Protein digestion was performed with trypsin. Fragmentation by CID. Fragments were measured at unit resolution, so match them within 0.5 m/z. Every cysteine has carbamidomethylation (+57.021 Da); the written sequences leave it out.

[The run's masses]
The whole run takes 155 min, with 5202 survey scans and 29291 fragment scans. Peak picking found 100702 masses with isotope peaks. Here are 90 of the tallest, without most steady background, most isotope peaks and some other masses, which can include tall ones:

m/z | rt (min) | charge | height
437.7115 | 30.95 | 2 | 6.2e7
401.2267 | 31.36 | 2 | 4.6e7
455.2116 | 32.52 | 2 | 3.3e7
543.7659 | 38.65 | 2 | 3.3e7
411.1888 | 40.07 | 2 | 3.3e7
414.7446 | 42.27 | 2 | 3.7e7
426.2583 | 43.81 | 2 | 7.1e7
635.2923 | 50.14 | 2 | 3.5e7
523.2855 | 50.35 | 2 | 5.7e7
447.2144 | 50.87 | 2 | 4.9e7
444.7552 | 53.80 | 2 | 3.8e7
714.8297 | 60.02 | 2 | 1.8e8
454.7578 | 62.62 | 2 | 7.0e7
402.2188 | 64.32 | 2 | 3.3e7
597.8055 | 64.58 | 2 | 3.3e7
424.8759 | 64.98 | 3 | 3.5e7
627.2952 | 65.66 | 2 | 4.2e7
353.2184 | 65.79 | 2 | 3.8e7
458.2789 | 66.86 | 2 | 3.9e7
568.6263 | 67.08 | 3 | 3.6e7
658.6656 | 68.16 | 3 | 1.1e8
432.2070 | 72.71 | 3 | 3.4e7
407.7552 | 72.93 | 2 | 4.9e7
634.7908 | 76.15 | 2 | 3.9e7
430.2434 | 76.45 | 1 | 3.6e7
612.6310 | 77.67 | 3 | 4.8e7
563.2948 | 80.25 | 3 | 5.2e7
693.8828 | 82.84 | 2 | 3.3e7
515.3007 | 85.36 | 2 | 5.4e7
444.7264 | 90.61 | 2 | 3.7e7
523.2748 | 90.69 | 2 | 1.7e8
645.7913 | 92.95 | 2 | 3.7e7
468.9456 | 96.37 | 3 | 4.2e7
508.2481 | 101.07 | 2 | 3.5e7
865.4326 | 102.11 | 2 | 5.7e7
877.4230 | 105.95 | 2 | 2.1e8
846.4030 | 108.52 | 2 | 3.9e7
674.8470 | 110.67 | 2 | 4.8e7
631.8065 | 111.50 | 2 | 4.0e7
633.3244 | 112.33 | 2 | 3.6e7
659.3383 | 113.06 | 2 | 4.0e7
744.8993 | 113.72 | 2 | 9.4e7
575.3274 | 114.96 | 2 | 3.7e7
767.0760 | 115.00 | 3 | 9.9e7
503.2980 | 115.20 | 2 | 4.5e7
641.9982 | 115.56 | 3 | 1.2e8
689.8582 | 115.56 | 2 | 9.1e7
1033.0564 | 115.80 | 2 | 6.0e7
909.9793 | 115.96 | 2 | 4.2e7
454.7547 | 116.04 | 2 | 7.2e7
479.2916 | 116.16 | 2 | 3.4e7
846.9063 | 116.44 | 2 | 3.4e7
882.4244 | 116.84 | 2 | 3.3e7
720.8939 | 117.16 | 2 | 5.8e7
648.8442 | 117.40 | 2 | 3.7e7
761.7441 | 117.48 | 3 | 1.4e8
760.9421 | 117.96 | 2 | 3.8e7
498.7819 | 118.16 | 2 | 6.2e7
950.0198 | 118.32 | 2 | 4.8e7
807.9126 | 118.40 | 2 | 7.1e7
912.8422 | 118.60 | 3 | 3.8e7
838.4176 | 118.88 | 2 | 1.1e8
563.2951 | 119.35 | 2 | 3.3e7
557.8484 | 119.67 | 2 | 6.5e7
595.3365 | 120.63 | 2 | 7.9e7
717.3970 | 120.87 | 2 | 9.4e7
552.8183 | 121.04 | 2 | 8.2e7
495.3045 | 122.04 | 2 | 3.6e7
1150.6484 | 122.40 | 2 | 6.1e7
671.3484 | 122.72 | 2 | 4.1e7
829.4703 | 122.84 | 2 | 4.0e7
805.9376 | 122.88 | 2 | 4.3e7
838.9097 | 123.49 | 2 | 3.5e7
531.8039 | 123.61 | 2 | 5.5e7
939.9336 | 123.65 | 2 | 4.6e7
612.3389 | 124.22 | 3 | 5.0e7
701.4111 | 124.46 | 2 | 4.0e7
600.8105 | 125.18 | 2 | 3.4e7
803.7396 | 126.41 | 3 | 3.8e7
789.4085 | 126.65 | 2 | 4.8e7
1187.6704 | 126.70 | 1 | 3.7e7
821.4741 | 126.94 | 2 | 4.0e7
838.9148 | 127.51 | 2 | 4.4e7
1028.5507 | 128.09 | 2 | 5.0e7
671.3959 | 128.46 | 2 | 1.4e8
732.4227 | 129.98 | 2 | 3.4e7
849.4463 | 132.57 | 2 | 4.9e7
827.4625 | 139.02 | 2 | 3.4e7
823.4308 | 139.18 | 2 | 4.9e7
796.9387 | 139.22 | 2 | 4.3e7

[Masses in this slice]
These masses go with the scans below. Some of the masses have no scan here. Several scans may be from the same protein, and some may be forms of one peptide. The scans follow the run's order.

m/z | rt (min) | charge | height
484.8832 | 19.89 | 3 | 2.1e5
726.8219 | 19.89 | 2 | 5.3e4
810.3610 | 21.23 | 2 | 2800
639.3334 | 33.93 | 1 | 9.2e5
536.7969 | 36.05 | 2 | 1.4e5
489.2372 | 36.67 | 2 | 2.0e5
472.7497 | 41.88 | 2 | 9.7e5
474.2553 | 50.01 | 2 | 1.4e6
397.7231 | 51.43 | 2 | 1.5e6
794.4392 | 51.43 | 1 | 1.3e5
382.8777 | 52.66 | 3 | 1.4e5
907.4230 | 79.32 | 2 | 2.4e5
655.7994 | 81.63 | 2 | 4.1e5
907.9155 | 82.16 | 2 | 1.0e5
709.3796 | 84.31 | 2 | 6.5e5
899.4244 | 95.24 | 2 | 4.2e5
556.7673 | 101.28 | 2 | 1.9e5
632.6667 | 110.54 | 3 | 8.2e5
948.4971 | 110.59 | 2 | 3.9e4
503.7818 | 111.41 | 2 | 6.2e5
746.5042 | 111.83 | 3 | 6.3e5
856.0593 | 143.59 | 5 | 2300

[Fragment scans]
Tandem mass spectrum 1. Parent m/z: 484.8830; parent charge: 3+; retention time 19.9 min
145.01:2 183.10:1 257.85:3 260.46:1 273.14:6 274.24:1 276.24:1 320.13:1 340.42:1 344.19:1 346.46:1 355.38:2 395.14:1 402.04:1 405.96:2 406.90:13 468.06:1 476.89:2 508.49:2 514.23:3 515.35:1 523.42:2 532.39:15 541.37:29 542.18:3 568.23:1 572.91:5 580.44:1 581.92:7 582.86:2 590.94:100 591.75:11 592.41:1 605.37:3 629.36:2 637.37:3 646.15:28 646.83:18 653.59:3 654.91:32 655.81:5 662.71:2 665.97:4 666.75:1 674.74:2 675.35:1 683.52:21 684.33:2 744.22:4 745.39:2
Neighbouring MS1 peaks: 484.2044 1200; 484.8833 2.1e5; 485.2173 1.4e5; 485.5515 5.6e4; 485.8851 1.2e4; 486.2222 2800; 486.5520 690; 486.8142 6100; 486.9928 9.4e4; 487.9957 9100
Sequences that fit:
1. SGQVEAHDDTHEK	0.99
Source protein: Phosphoenolpyruvate synthase (ppsA, Q6MIK2)
Peak assignments: 514.23: y4, 744.22: y6, 541.37: y9^2, 590.94: y10^2, 654.91: y11^2, 683.52: y12^2, 145.01: b2, 273.14: b3, 532.39: y9-H2O^2, 646.15: y11-H2O^2 or y11-NH3^2, 745.39: y6 M+1

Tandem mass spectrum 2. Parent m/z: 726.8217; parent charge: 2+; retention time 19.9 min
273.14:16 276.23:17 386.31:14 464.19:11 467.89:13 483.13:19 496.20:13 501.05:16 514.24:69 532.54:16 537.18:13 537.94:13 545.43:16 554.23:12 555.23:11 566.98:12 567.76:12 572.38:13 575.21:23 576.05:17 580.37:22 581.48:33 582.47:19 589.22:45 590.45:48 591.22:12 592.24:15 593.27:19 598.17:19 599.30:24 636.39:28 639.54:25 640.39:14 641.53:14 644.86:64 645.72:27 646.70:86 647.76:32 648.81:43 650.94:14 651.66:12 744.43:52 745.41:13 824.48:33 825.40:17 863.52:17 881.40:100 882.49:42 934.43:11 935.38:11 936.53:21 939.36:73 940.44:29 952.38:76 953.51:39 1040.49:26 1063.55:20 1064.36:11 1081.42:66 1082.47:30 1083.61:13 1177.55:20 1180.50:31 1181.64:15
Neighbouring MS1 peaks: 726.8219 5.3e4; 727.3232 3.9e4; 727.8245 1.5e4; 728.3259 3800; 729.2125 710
Same neutral mass as scan 1, in a different charge state and at about the same time. Recurring here: scan 1's b3, y4 and y6.
Sequences that fit:
1. SGQVEAHDDTHEK	0.99
Source protein: Phosphoenolpyruvate synthase (ppsA, Q6MIK2)
Peak assignments: 276.23: y2, 514.24: y4, 744.43: y6, 881.40: y7, 952.38: y8, 1081.42: y9, 1180.50: y10, 273.14: b3, 572.38: b6, 824.48: b8, 939.36: b9, 1040.49: b10, 1177.55: b11, 589.22: b11^2, 496.20: y4-H2O, 934.43: y8-H2O, 483.13: b5-H2O, 554.23: b6-H2O, 745.41: y6 M+1, 825.40: b8 M+1, 882.49: y7 M+1, 940.44: b9 M+1, 953.51: y8 M+1, 1082.47: y9 M+1, 1181.64: y10 M+1

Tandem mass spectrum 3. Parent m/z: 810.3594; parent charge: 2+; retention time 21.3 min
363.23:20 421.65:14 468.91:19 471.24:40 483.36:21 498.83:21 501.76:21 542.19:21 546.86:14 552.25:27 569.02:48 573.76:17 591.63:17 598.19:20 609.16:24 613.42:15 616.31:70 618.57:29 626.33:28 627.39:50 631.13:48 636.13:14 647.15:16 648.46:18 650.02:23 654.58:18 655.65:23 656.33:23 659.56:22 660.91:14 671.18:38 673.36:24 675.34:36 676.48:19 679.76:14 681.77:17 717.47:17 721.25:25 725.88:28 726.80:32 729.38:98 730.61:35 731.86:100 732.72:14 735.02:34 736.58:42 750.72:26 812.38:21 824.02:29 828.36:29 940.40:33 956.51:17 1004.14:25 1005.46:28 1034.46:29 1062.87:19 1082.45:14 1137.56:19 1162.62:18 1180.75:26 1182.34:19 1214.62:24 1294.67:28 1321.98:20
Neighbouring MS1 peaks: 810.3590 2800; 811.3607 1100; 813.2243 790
Sequences that fit: unknown

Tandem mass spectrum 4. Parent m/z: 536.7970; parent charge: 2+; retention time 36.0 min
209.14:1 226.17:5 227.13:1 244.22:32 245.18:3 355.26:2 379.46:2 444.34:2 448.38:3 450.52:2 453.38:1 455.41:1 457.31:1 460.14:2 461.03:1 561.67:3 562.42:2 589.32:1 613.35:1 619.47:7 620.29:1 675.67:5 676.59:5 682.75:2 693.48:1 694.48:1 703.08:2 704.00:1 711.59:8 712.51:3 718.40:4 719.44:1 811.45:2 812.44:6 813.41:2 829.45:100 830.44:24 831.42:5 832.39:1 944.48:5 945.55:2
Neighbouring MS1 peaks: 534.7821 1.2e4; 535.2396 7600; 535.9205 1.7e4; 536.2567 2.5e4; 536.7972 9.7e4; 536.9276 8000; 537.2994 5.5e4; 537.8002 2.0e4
Sequences that fit:
1. KLIEETDPK	0.99
Source protein: Phosphoenolpyruvate synthase (ppsA, Q6MIK2)
Peak assignments: 244.22: y2, 460.14: y4, 718.40: y6, 944.48: y8, 355.26: b3, 613.35: b5, 829.45: b7, 226.17: y2-H2O, 811.45: b7-H2O, 812.44: b7-NH3, 719.44: y6 M+1, 830.44: b7 M+1, 945.55: y8 M+1

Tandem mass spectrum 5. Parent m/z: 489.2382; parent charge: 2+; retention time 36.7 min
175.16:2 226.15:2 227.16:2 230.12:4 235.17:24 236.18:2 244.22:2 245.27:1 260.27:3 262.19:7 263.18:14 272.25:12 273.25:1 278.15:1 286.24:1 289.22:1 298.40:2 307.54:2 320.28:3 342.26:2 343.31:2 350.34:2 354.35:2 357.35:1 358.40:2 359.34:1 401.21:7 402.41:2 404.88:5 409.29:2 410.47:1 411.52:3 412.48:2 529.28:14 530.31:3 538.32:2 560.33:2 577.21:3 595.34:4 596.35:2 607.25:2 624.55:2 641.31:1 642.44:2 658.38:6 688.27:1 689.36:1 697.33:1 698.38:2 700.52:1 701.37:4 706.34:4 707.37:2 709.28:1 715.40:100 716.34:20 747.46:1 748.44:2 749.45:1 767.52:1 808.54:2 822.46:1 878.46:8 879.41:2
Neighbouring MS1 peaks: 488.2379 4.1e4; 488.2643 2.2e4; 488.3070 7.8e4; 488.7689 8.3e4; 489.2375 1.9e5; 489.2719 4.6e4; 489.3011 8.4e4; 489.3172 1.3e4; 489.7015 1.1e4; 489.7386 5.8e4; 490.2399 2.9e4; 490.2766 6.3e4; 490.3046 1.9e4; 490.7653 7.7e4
Sequences that fit:
1. VYGEQEPR	0.99
Source protein: Uncharacterized protein (Bd3023, Q6MIX2)
Peak assignments: 175.16: y1, 272.25: y2, 401.21: y3, 529.28: y4, 658.38: y5, 715.40: y6, 358.40: y6^2, 878.46: y7, 263.18: b2, 320.28: b3, 577.21: b5, 706.34: b6, 698.38: y6-NH3, 235.17: a2, 402.41: y3 M+1, 530.31: y4 M+1, 707.37: b6 M+1, 716.34: y6 M+1, 879.41: y7 M+1

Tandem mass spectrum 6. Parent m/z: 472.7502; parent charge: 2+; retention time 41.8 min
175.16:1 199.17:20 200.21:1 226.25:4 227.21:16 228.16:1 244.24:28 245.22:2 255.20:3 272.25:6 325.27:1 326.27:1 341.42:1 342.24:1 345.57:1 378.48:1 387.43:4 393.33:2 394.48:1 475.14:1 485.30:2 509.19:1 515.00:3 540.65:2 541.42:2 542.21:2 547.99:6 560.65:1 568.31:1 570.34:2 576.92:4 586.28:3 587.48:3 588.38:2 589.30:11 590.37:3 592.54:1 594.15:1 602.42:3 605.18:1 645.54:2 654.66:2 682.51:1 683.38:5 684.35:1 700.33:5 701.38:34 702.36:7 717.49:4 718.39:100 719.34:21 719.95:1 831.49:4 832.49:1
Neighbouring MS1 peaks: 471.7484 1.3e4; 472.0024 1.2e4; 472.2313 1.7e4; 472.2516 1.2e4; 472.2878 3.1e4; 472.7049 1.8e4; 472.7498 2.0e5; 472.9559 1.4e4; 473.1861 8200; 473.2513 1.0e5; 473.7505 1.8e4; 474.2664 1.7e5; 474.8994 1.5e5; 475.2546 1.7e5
Against scan 4, this peptide measures about 128.09 Da lighter. The peaks in common include scan 4's y2 and y6. Moved by the same mass: that scan's b3 to 227.21 (b2 here), b7 to 701.38 (b6 here).
Sequences that fit:
1. LIEETDPK	0.99
Source protein: Phosphoenolpyruvate synthase (ppsA, Q6MIK2)
Peak assignments: 244.24: y2, 589.30: y5, 718.39: y6, 831.49: y7, 227.21: b2, 586.28: b5, 701.38: b6, 226.25: y2-H2O, 700.33: y6-H2O, 683.38: b6-H2O, 199.17: a2, 590.37: y5 M+1, 684.35: b6-H2O M+1, 702.36: b6 M+1, 719.34: y6 M+1, 832.49: y7 M+1

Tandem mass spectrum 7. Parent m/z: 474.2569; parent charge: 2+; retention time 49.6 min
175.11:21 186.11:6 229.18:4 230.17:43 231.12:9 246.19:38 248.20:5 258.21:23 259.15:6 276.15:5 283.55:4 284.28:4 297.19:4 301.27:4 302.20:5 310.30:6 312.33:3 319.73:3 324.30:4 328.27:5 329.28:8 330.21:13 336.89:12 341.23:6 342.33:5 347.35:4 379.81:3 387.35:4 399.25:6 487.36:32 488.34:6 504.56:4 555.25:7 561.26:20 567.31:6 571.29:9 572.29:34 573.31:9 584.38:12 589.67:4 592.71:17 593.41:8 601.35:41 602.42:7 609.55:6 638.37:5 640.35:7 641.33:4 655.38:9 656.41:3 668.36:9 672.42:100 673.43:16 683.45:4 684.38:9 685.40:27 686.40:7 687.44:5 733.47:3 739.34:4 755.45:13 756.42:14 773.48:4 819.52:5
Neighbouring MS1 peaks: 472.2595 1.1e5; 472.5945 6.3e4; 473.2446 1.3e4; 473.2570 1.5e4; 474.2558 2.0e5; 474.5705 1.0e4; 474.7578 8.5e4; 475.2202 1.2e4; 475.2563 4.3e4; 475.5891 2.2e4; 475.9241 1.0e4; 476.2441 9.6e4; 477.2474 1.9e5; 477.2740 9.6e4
Sequences that fit:
1. QFANQLAR	0.99
Source protein: peptidylprolyl isomerase (ppiC, Q6MRQ6)
Peak assignments: 175.11: y1, 246.19: y2, 487.36: y4, 601.35: y5, 672.42: y6, 336.89: y6^2, 819.52: y7, 276.15: b2, 347.35: b3, 773.48: b7, 229.18: y2-NH3, 341.23: y3-H2O, 584.38: y5-NH3, 655.38: y6-NH3, 258.21: b2-H2O, 329.28: b3-H2O, 330.21: b3-NH3, 571.29: b5-H2O, 572.29: b5-NH3, 684.38: b6-H2O, 685.40: b6-NH3, 755.45: b7-H2O, 756.42: b7-NH3, 248.20: a2, 561.26: a5, 488.34: y4 M+1, 573.31: b5-NH3 M+1, 602.42: y5 M+1, 656.41: y6-NH3 M+1, 673.43: y6 M+1, 686.40: b6-NH3 M+1

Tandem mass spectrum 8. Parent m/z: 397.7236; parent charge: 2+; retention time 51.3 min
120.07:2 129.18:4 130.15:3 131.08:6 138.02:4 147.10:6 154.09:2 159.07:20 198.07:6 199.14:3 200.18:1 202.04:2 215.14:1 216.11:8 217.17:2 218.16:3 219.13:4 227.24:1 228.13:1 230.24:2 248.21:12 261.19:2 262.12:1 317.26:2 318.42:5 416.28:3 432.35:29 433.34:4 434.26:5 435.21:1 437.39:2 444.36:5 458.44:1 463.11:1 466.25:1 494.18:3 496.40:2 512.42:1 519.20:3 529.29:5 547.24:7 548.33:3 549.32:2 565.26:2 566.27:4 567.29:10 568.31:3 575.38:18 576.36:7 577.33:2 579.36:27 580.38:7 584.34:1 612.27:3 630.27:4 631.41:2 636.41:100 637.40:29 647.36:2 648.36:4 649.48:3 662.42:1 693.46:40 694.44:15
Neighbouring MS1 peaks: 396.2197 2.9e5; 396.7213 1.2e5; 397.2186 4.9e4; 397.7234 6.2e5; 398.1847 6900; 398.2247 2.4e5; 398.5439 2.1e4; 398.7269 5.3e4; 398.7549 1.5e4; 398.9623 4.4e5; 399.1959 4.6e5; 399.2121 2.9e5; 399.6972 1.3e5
Sequences that fit:
1. TGGFAITK	0.99
Source protein: Cyclic nucleotide-binding domain-containing protein (Bd2098, Q6MLB6)
Peak assignments: 147.10: y1, 248.21: y2, 432.35: y4, 579.36: y5, 636.41: y6, 693.46: y7, 159.07: b2, 216.11: b3, 434.26: b5, 547.24: b6, 648.36: b7, 129.18: y1-H2O, 230.24: y2-H2O, 198.07: b3-H2O, 416.28: b5-H2O, 529.29: b6-H2O, 630.27: b7-H2O, 131.08: a2, 433.34: y4 M+1, 435.21: b5 M+1, 548.33: b6 M+1, 580.38: y5 M+1, 631.41: b7-H2O M+1, 637.40: y6 M+1, 694.44: y7 M+1

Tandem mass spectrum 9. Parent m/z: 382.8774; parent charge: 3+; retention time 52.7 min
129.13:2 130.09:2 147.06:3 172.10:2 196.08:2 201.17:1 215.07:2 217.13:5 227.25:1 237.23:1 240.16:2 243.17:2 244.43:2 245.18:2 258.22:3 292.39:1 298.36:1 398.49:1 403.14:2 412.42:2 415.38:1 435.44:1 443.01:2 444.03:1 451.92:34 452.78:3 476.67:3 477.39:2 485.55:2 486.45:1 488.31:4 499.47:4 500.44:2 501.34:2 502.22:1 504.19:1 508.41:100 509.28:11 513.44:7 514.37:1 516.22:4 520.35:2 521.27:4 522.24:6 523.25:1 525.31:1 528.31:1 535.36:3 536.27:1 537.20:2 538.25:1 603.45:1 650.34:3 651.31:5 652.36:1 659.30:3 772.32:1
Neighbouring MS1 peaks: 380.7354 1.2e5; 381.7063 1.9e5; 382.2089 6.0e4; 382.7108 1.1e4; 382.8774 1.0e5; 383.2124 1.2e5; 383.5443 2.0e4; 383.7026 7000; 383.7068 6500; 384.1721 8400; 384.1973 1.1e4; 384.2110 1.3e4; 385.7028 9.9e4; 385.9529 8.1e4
Sequences that fit:
1. MLREELVEK	0.99
Source protein: Phosphoenolpyruvate synthase (ppsA, Q6MIK2)
Peak assignments: 147.06: y1, 488.31: y4, 451.92: y7^2, 508.41: y8^2, 245.18: b2, 659.30: b5, 258.22: y2-H2O, 217.13: a2

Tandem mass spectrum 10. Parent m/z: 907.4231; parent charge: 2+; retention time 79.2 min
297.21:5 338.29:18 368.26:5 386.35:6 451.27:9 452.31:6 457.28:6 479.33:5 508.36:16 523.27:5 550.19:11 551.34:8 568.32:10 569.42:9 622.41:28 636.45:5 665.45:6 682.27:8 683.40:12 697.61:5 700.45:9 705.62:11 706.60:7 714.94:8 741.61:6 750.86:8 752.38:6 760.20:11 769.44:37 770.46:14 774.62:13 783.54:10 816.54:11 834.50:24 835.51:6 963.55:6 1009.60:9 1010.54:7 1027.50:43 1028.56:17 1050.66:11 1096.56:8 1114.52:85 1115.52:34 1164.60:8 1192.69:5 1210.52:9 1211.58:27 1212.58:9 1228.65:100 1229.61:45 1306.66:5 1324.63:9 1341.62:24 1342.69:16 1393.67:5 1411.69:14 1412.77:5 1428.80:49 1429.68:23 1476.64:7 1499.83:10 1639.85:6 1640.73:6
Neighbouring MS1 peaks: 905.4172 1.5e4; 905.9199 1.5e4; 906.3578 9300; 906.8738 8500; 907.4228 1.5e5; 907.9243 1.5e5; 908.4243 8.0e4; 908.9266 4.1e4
Sequences that fit:
1. VNTASLNSEEM(ox)NGLYR	0.99
Source protein: Phosphoenolpyruvate synthase (ppsA, Q6MIK2)
Peak assignments: 338.29: y2, 451.27: y3, 508.36: y4, 622.41: y5, 769.44: y6, 1027.50: y8, 1114.52: y9, 1228.65: y10, 1341.62: y11, 1428.80: y12, 714.94: y12^2, 1499.83: y13, 386.35: b4, 700.45: b7, 1192.69: b11, 1306.66: b12, 1476.64: b14, 1639.85: b15, 752.38: y6-NH3, 1096.56: y9-H2O, 1210.52: y10-H2O, 1211.58: y10-NH3, 1324.63: y11-NH3, 1411.69: y12-NH3, 297.21: b3-H2O, 368.26: b4-H2O, 568.32: b6-H2O, 683.40: b7-NH3, 1164.60: a11, 1115.52: y9 M+1, 1212.58: y10-NH3 M+1, 1229.61: y10 M+1, 1342.69: y11 M+1, 1412.77: y12-NH3 M+1, 1429.68: y12 M+1, 1640.73: b15 M+1

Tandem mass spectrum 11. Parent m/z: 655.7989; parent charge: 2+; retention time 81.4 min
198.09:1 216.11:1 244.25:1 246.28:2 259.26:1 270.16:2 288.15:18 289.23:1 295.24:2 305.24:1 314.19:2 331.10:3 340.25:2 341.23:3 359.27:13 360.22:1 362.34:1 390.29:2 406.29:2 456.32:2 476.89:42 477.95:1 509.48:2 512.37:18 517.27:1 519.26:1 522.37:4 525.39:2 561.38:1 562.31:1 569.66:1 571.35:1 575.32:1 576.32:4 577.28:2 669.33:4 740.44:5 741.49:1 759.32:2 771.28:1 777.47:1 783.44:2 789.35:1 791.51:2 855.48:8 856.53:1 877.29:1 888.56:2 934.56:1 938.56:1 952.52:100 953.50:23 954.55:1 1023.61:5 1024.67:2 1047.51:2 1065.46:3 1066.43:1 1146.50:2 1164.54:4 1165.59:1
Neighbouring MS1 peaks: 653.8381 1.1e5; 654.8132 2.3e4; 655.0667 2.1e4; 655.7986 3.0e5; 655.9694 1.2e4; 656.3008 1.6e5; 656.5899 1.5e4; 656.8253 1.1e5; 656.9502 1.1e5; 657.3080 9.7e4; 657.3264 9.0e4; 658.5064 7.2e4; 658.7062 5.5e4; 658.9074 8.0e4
Sequences that fit:
1. DGDAPDAM(ox)YIVK	0.99
Source protein: Cyclic nucleotide-binding domain-containing protein (Bd2098, Q6MLB6)
Peak assignments: 359.27: y3, 522.37: y4, 669.33: y5, 740.44: y6, 855.48: y7, 952.52: y8, 476.89: y8^2, 1023.61: y9, 512.37: y9^2, 288.15: b3, 1065.46: b10, 1164.54: b11, 1047.51: b10-H2O, 1146.50: b11-H2O, 331.10: a4, 360.22: y3 M+1, 741.49: y6 M+1, 856.53: y7 M+1, 953.50: y8 M+1, 1024.67: y9 M+1, 1066.43: b10 M+1, 1165.59: b11 M+1

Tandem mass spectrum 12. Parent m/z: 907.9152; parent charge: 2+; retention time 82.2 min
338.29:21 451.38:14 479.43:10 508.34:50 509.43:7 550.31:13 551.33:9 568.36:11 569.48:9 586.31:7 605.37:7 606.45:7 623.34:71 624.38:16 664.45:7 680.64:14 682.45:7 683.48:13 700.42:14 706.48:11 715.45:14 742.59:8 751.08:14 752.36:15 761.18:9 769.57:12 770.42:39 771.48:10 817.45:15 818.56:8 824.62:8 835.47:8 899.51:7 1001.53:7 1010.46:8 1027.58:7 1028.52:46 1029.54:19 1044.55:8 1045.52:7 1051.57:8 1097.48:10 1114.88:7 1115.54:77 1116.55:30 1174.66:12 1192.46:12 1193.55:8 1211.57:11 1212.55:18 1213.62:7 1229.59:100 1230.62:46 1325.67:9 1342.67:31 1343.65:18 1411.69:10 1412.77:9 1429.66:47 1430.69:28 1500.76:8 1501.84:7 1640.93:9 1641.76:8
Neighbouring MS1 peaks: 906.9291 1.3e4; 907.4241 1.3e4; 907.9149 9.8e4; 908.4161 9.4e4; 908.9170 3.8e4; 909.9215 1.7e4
Against scan 10, this peptide measures about 0.98 Da heavier. The peaks in common include that scan's b7, b11, y2, y3 and y4.
Sequences that fit:
1. VNTASLNSEEM(ox)N(deam)GLYR	0.95
Source protein: Phosphoenolpyruvate synthase (ppsA, Q6MIK2)
Peak assignments: 338.29: y2, 451.38: y3, 508.34: y4, 623.34: y5, 770.42: y6, 1028.52: y8, 1115.54: y9, 1229.59: y10, 1342.67: y11, 1429.66: y12, 715.45: y12^2, 1500.76: y13, 751.08: y13^2, 586.31: b6, 700.42: b7, 1045.52: b10, 1192.46: b11, 1640.93: b15, 605.37: y5-H2O, 752.36: y6-H2O, 1010.46: y8-H2O, 1097.48: y9-H2O, 1211.57: y10-H2O, 1212.55: y10-NH3, 1325.67: y11-NH3, 1411.69: y12-H2O, 706.48: y12-H2O^2, 568.36: b6-H2O, 682.45: b7-H2O, 683.48: b7-NH3, 1027.58: b10-H2O, 1174.66: b11-H2O, 509.43: y4 M+1, 624.38: y5 M+1, 771.48: y6 M+1, 1029.54: y8 M+1, 1116.55: y9 M+1, 1193.55: b11 M+1, 1213.62: y10-NH3 M+1, 1230.62: y10 M+1, 1343.65: y11 M+1, 1412.77: y12-H2O M+1, 1430.69: y12 M+1, 1501.84: y13 M+1, 1641.76: b15 M+1

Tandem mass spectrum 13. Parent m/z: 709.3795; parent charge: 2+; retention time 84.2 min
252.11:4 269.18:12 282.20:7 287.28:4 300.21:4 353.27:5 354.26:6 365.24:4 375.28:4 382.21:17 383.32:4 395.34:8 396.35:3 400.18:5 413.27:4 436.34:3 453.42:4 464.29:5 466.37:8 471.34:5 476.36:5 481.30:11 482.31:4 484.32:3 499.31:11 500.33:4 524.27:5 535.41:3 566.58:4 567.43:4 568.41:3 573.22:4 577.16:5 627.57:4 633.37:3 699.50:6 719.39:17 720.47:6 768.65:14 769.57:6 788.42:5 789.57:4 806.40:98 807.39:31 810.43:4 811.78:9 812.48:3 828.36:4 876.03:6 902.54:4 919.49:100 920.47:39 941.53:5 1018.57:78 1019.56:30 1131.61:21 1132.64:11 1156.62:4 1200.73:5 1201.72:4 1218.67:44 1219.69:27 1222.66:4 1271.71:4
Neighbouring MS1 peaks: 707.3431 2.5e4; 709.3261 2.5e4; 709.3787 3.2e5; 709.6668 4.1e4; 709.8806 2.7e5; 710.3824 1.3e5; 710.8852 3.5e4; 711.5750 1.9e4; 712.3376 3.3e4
Sequences that fit:
1. AQSIVISENTLDK	0.99
Source protein: peptidylprolyl isomerase (ppiC, Q6MRQ6)
Peak assignments: 375.28: y3, 476.36: y4, 719.39: y6, 806.40: y7, 919.49: y8, 1018.57: y9, 1131.61: y10, 1218.67: y11, 287.28: b3, 400.18: b4, 499.31: b5, 699.50: b7, 828.36: b8, 1156.62: b11, 1271.71: b12, 573.22: y5-NH3, 788.42: y7-H2O, 902.54: y8-NH3, 1200.73: y11-H2O, 269.18: b3-H2O, 382.21: b4-H2O, 481.30: b5-H2O, 810.43: b8-H2O, 471.34: a5, 500.33: b5 M+1, 720.47: y6 M+1, 807.39: y7 M+1, 920.47: y8 M+1, 1019.56: y9 M+1, 1132.64: y10 M+1, 1219.69: y11 M+1

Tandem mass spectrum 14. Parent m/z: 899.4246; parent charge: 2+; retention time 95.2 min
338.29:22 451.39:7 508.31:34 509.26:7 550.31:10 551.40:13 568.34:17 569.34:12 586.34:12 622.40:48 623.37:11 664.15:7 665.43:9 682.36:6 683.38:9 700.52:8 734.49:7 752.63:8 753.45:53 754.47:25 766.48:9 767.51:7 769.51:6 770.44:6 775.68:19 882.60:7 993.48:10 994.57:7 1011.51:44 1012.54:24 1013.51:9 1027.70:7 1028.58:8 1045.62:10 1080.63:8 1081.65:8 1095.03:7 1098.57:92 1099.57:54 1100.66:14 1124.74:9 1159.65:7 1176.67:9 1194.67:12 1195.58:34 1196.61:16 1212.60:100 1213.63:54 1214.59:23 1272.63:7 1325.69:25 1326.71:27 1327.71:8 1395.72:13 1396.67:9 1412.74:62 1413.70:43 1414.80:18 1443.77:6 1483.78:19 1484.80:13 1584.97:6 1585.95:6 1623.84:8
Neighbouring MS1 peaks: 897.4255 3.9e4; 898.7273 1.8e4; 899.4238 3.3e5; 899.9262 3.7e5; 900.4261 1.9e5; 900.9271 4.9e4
Compared with scan 10, the neutral mass is about 16.00 Da lighter. Recurring here: that scan's b7, y2, y3, y4 and y5. Moved by the same mass: scan 10's b11 to 1176.67, b15 to 1623.84, y6 to 753.45, y8 to 1011.51, y9 to 1098.57.
Sequences that fit:
1. VNTASLNSEEMNGLYR	0.99
Source protein: Phosphoenolpyruvate synthase (ppsA, Q6MIK2)
Peak assignments: 338.29: y2, 451.39: y3, 508.31: y4, 622.40: y5, 753.45: y6, 882.60: y7, 1011.51: y8, 1098.57: y9, 1212.60: y10, 1325.69: y11, 1412.74: y12, 1483.78: y13, 1584.97: y14, 586.34: b6, 700.52: b7, 1045.62: b10, 1176.67: b11, 1623.84: b15, 993.48: y8-H2O, 1080.63: y9-H2O, 1194.67: y10-H2O, 1195.58: y10-NH3, 1395.72: y12-NH3, 568.34: b6-H2O, 682.36: b7-H2O, 683.38: b7-NH3, 769.51: b8-H2O, 770.44: b8-NH3, 1028.58: b10-NH3, 1159.65: b11-NH3, 1272.63: b12-H2O, 1443.77: b14-NH3, 509.26: y4 M+1, 623.37: y5 M+1, 754.47: y6 M+1, 1012.54: y8 M+1, 1099.57: y9 M+1, 1196.61: y10-NH3 M+1, 1213.63: y10 M+1, 1396.67: y12-NH3 M+1, 1413.70: y12 M+1, 1484.80: y13 M+1, 1585.95: y14 M+1

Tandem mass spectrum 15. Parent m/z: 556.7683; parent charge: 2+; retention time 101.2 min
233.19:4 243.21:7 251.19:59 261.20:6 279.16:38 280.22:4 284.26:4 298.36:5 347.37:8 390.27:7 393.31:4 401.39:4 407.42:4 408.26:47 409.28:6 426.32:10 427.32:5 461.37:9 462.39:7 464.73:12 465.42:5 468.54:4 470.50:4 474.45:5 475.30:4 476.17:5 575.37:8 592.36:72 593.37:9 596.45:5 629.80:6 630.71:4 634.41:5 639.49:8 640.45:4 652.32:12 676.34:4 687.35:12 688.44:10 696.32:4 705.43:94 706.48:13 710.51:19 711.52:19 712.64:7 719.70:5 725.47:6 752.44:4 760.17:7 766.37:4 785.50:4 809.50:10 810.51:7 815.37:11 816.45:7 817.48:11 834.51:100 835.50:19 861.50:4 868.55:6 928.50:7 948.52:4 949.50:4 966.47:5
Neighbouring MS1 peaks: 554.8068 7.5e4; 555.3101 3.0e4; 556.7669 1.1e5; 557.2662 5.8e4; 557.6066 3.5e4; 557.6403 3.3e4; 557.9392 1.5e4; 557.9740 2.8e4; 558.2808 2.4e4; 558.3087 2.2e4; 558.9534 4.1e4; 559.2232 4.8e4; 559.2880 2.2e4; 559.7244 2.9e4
Sequences that fit:
1. DYELMNSIK	0.99
Source protein: peptidylprolyl isomerase (ppiC, Q6MRQ6)
Peak assignments: 347.37: y3, 461.37: y4, 592.36: y5, 705.43: y6, 834.51: y7, 279.16: b2, 408.26: b3, 652.32: b5, 766.37: b6, 966.47: b8, 243.21: y2-NH3, 575.37: y5-NH3, 687.35: y6-H2O, 817.48: y7-NH3, 261.20: b2-H2O, 390.27: b3-H2O, 948.52: b8-H2O, 949.50: b8-NH3, 251.19: a2, 409.28: b3 M+1, 593.37: y5 M+1, 706.48: y6 M+1, 835.50: y7 M+1

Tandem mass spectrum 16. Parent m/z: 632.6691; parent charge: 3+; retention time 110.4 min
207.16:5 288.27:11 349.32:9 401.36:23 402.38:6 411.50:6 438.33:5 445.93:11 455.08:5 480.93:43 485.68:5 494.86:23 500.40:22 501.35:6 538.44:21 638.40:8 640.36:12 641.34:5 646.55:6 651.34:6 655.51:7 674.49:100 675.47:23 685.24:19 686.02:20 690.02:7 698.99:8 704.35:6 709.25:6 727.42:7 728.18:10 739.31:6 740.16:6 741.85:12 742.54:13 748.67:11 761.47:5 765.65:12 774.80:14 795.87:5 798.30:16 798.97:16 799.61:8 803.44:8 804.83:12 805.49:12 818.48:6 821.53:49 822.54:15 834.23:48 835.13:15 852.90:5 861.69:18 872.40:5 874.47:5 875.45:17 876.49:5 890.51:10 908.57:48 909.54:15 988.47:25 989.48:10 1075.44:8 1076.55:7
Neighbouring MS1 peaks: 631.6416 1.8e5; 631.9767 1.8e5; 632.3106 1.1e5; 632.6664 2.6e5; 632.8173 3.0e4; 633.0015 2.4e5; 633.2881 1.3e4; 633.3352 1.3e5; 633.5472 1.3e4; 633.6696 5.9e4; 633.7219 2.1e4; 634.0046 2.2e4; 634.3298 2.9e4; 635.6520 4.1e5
Sequences that fit:
1. YGKPEEGGGLSFSSVLIR	0.99
Source protein: Cyclic nucleotide-binding domain-containing protein (Bd2098, Q6MLB6)
Peak assignments: 288.27: y2, 401.36: y3, 500.40: y4, 674.49: y6, 821.53: y7, 908.57: y8, 774.80: y15^2, 349.32: b3, 704.35: b6, 761.47: b7, 818.48: b8, 875.45: b9, 438.33: b9^2, 988.47: b10, 494.86: b10^2, 1075.44: b11, 538.44: b11^2, 655.51: b13^2, 698.99: b14^2, 748.67: b15^2, 804.83: b16^2, 861.69: b17^2, 803.44: y7-H2O, 890.51: y8-H2O, 765.65: y15-H2O^2, 402.38: y3 M+1, 501.35: y4 M+1, 675.47: y6 M+1, 822.54: y7 M+1, 876.49: b9 M+1, 909.54: y8 M+1, 989.48: b10 M+1

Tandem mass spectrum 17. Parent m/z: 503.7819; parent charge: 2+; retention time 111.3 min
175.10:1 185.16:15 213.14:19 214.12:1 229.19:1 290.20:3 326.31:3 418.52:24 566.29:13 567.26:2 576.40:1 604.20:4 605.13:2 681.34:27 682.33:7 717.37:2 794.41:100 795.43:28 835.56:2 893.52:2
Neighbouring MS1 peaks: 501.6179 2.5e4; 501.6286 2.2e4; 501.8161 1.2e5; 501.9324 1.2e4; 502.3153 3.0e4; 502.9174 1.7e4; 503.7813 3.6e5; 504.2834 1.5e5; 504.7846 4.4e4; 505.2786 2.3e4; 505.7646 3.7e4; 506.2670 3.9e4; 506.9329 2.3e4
Sequences that fit:
1. LVLDYLDR	0.99
Source protein: Phosphoenolpyruvate synthase (ppsA, Q6MIK2)
Peak assignments: 175.10: y1, 290.20: y2, 566.29: y4, 681.34: y5, 794.41: y6, 893.52: y7, 213.14: b2, 326.31: b3, 604.20: b5, 717.37: b6, 185.16: a2, 567.26: y4 M+1, 605.13: b5 M+1, 682.33: y5 M+1, 795.43: y6 M+1

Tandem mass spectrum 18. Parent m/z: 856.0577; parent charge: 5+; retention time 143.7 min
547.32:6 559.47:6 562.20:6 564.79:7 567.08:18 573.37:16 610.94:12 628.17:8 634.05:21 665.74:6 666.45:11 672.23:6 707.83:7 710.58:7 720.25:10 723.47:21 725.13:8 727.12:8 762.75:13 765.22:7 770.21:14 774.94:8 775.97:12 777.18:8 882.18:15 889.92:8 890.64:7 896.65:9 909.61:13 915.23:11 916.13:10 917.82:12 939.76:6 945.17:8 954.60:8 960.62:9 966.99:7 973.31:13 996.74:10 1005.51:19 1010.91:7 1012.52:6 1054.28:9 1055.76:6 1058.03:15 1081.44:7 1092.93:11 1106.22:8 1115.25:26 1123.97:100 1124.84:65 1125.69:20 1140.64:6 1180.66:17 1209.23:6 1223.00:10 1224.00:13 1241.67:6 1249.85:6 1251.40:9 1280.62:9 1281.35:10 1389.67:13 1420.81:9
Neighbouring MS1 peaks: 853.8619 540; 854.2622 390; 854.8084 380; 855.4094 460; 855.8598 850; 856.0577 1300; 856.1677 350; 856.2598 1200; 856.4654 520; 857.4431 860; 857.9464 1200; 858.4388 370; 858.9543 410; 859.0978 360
Sequences that fit: not identified

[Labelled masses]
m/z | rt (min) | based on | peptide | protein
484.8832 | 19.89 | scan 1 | SGQVEAHDDTHEK | ppsA
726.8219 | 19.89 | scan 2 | SGQVEAHDDTHEK | ppsA
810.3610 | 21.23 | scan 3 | unassigned | -
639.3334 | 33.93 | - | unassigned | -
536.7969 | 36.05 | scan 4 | KLIEETDPK | ppsA
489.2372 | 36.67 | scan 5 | VYGEQEPR | Uncharacterized protein (Q6MIX2)
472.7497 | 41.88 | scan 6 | LIEETDPK | ppsA
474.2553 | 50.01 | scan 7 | QFANQLAR | ppiC
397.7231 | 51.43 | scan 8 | TGGFAITK | Cyclic nucleotide-binding domain-containing protein (Q6MLB6)
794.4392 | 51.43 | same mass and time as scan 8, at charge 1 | TGGFAITK | Cyclic nucleotide-binding domain-containing protein (Q6MLB6)
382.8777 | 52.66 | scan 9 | MLREELVEK | ppsA
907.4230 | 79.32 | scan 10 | VNTASLNSEEM(ox)NGLYR | ppsA
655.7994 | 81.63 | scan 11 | DGDAPDAM(ox)YIVK | Cyclic nucleotide-binding domain-containing protein (Q6MLB6)
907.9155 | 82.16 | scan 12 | VNTASLNSEEM(ox)N(deam)GLYR | ppsA
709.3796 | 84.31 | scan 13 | AQSIVISENTLDK | ppiC
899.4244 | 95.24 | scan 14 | VNTASLNSEEMNGLYR | ppsA
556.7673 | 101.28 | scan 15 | DYELMNSIK | ppiC
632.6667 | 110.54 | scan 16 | YGKPEEGGGLSFSSVLIR | Cyclic nucleotide-binding domain-containing protein (Q6MLB6)
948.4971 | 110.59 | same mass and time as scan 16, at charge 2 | YGKPEEGGGLSFSSVLIR | Cyclic nucleotide-binding domain-containing protein (Q6MLB6)
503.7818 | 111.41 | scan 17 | LVLDYLDR | ppsA
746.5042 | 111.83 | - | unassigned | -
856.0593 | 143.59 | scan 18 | unassigned | -

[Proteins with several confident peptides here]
- Scans 1, 2, 4, 6, 9, 10, 12, 14 and 17: 6 peptides of Phosphoenolpyruvate synthase (ppsA, Q6MIK2). These scans cover residues 232-240, 262-277, 568-576, 593-600 and 633-645 of its 894 residues.
- Scans 7, 13 and 15: 3 peptides of peptidylprolyl isomerase (ppiC, Q6MRQ6). These scans cover residues 47-54, 93-105 and 306-314 of its 322 residues.
- Scans 8, 11 and 16: 3 peptides of Cyclic nucleotide-binding domain-containing protein (Bd2098, Q6MLB6). These scans cover residues 16-35 and 145-162 of its 327 residues.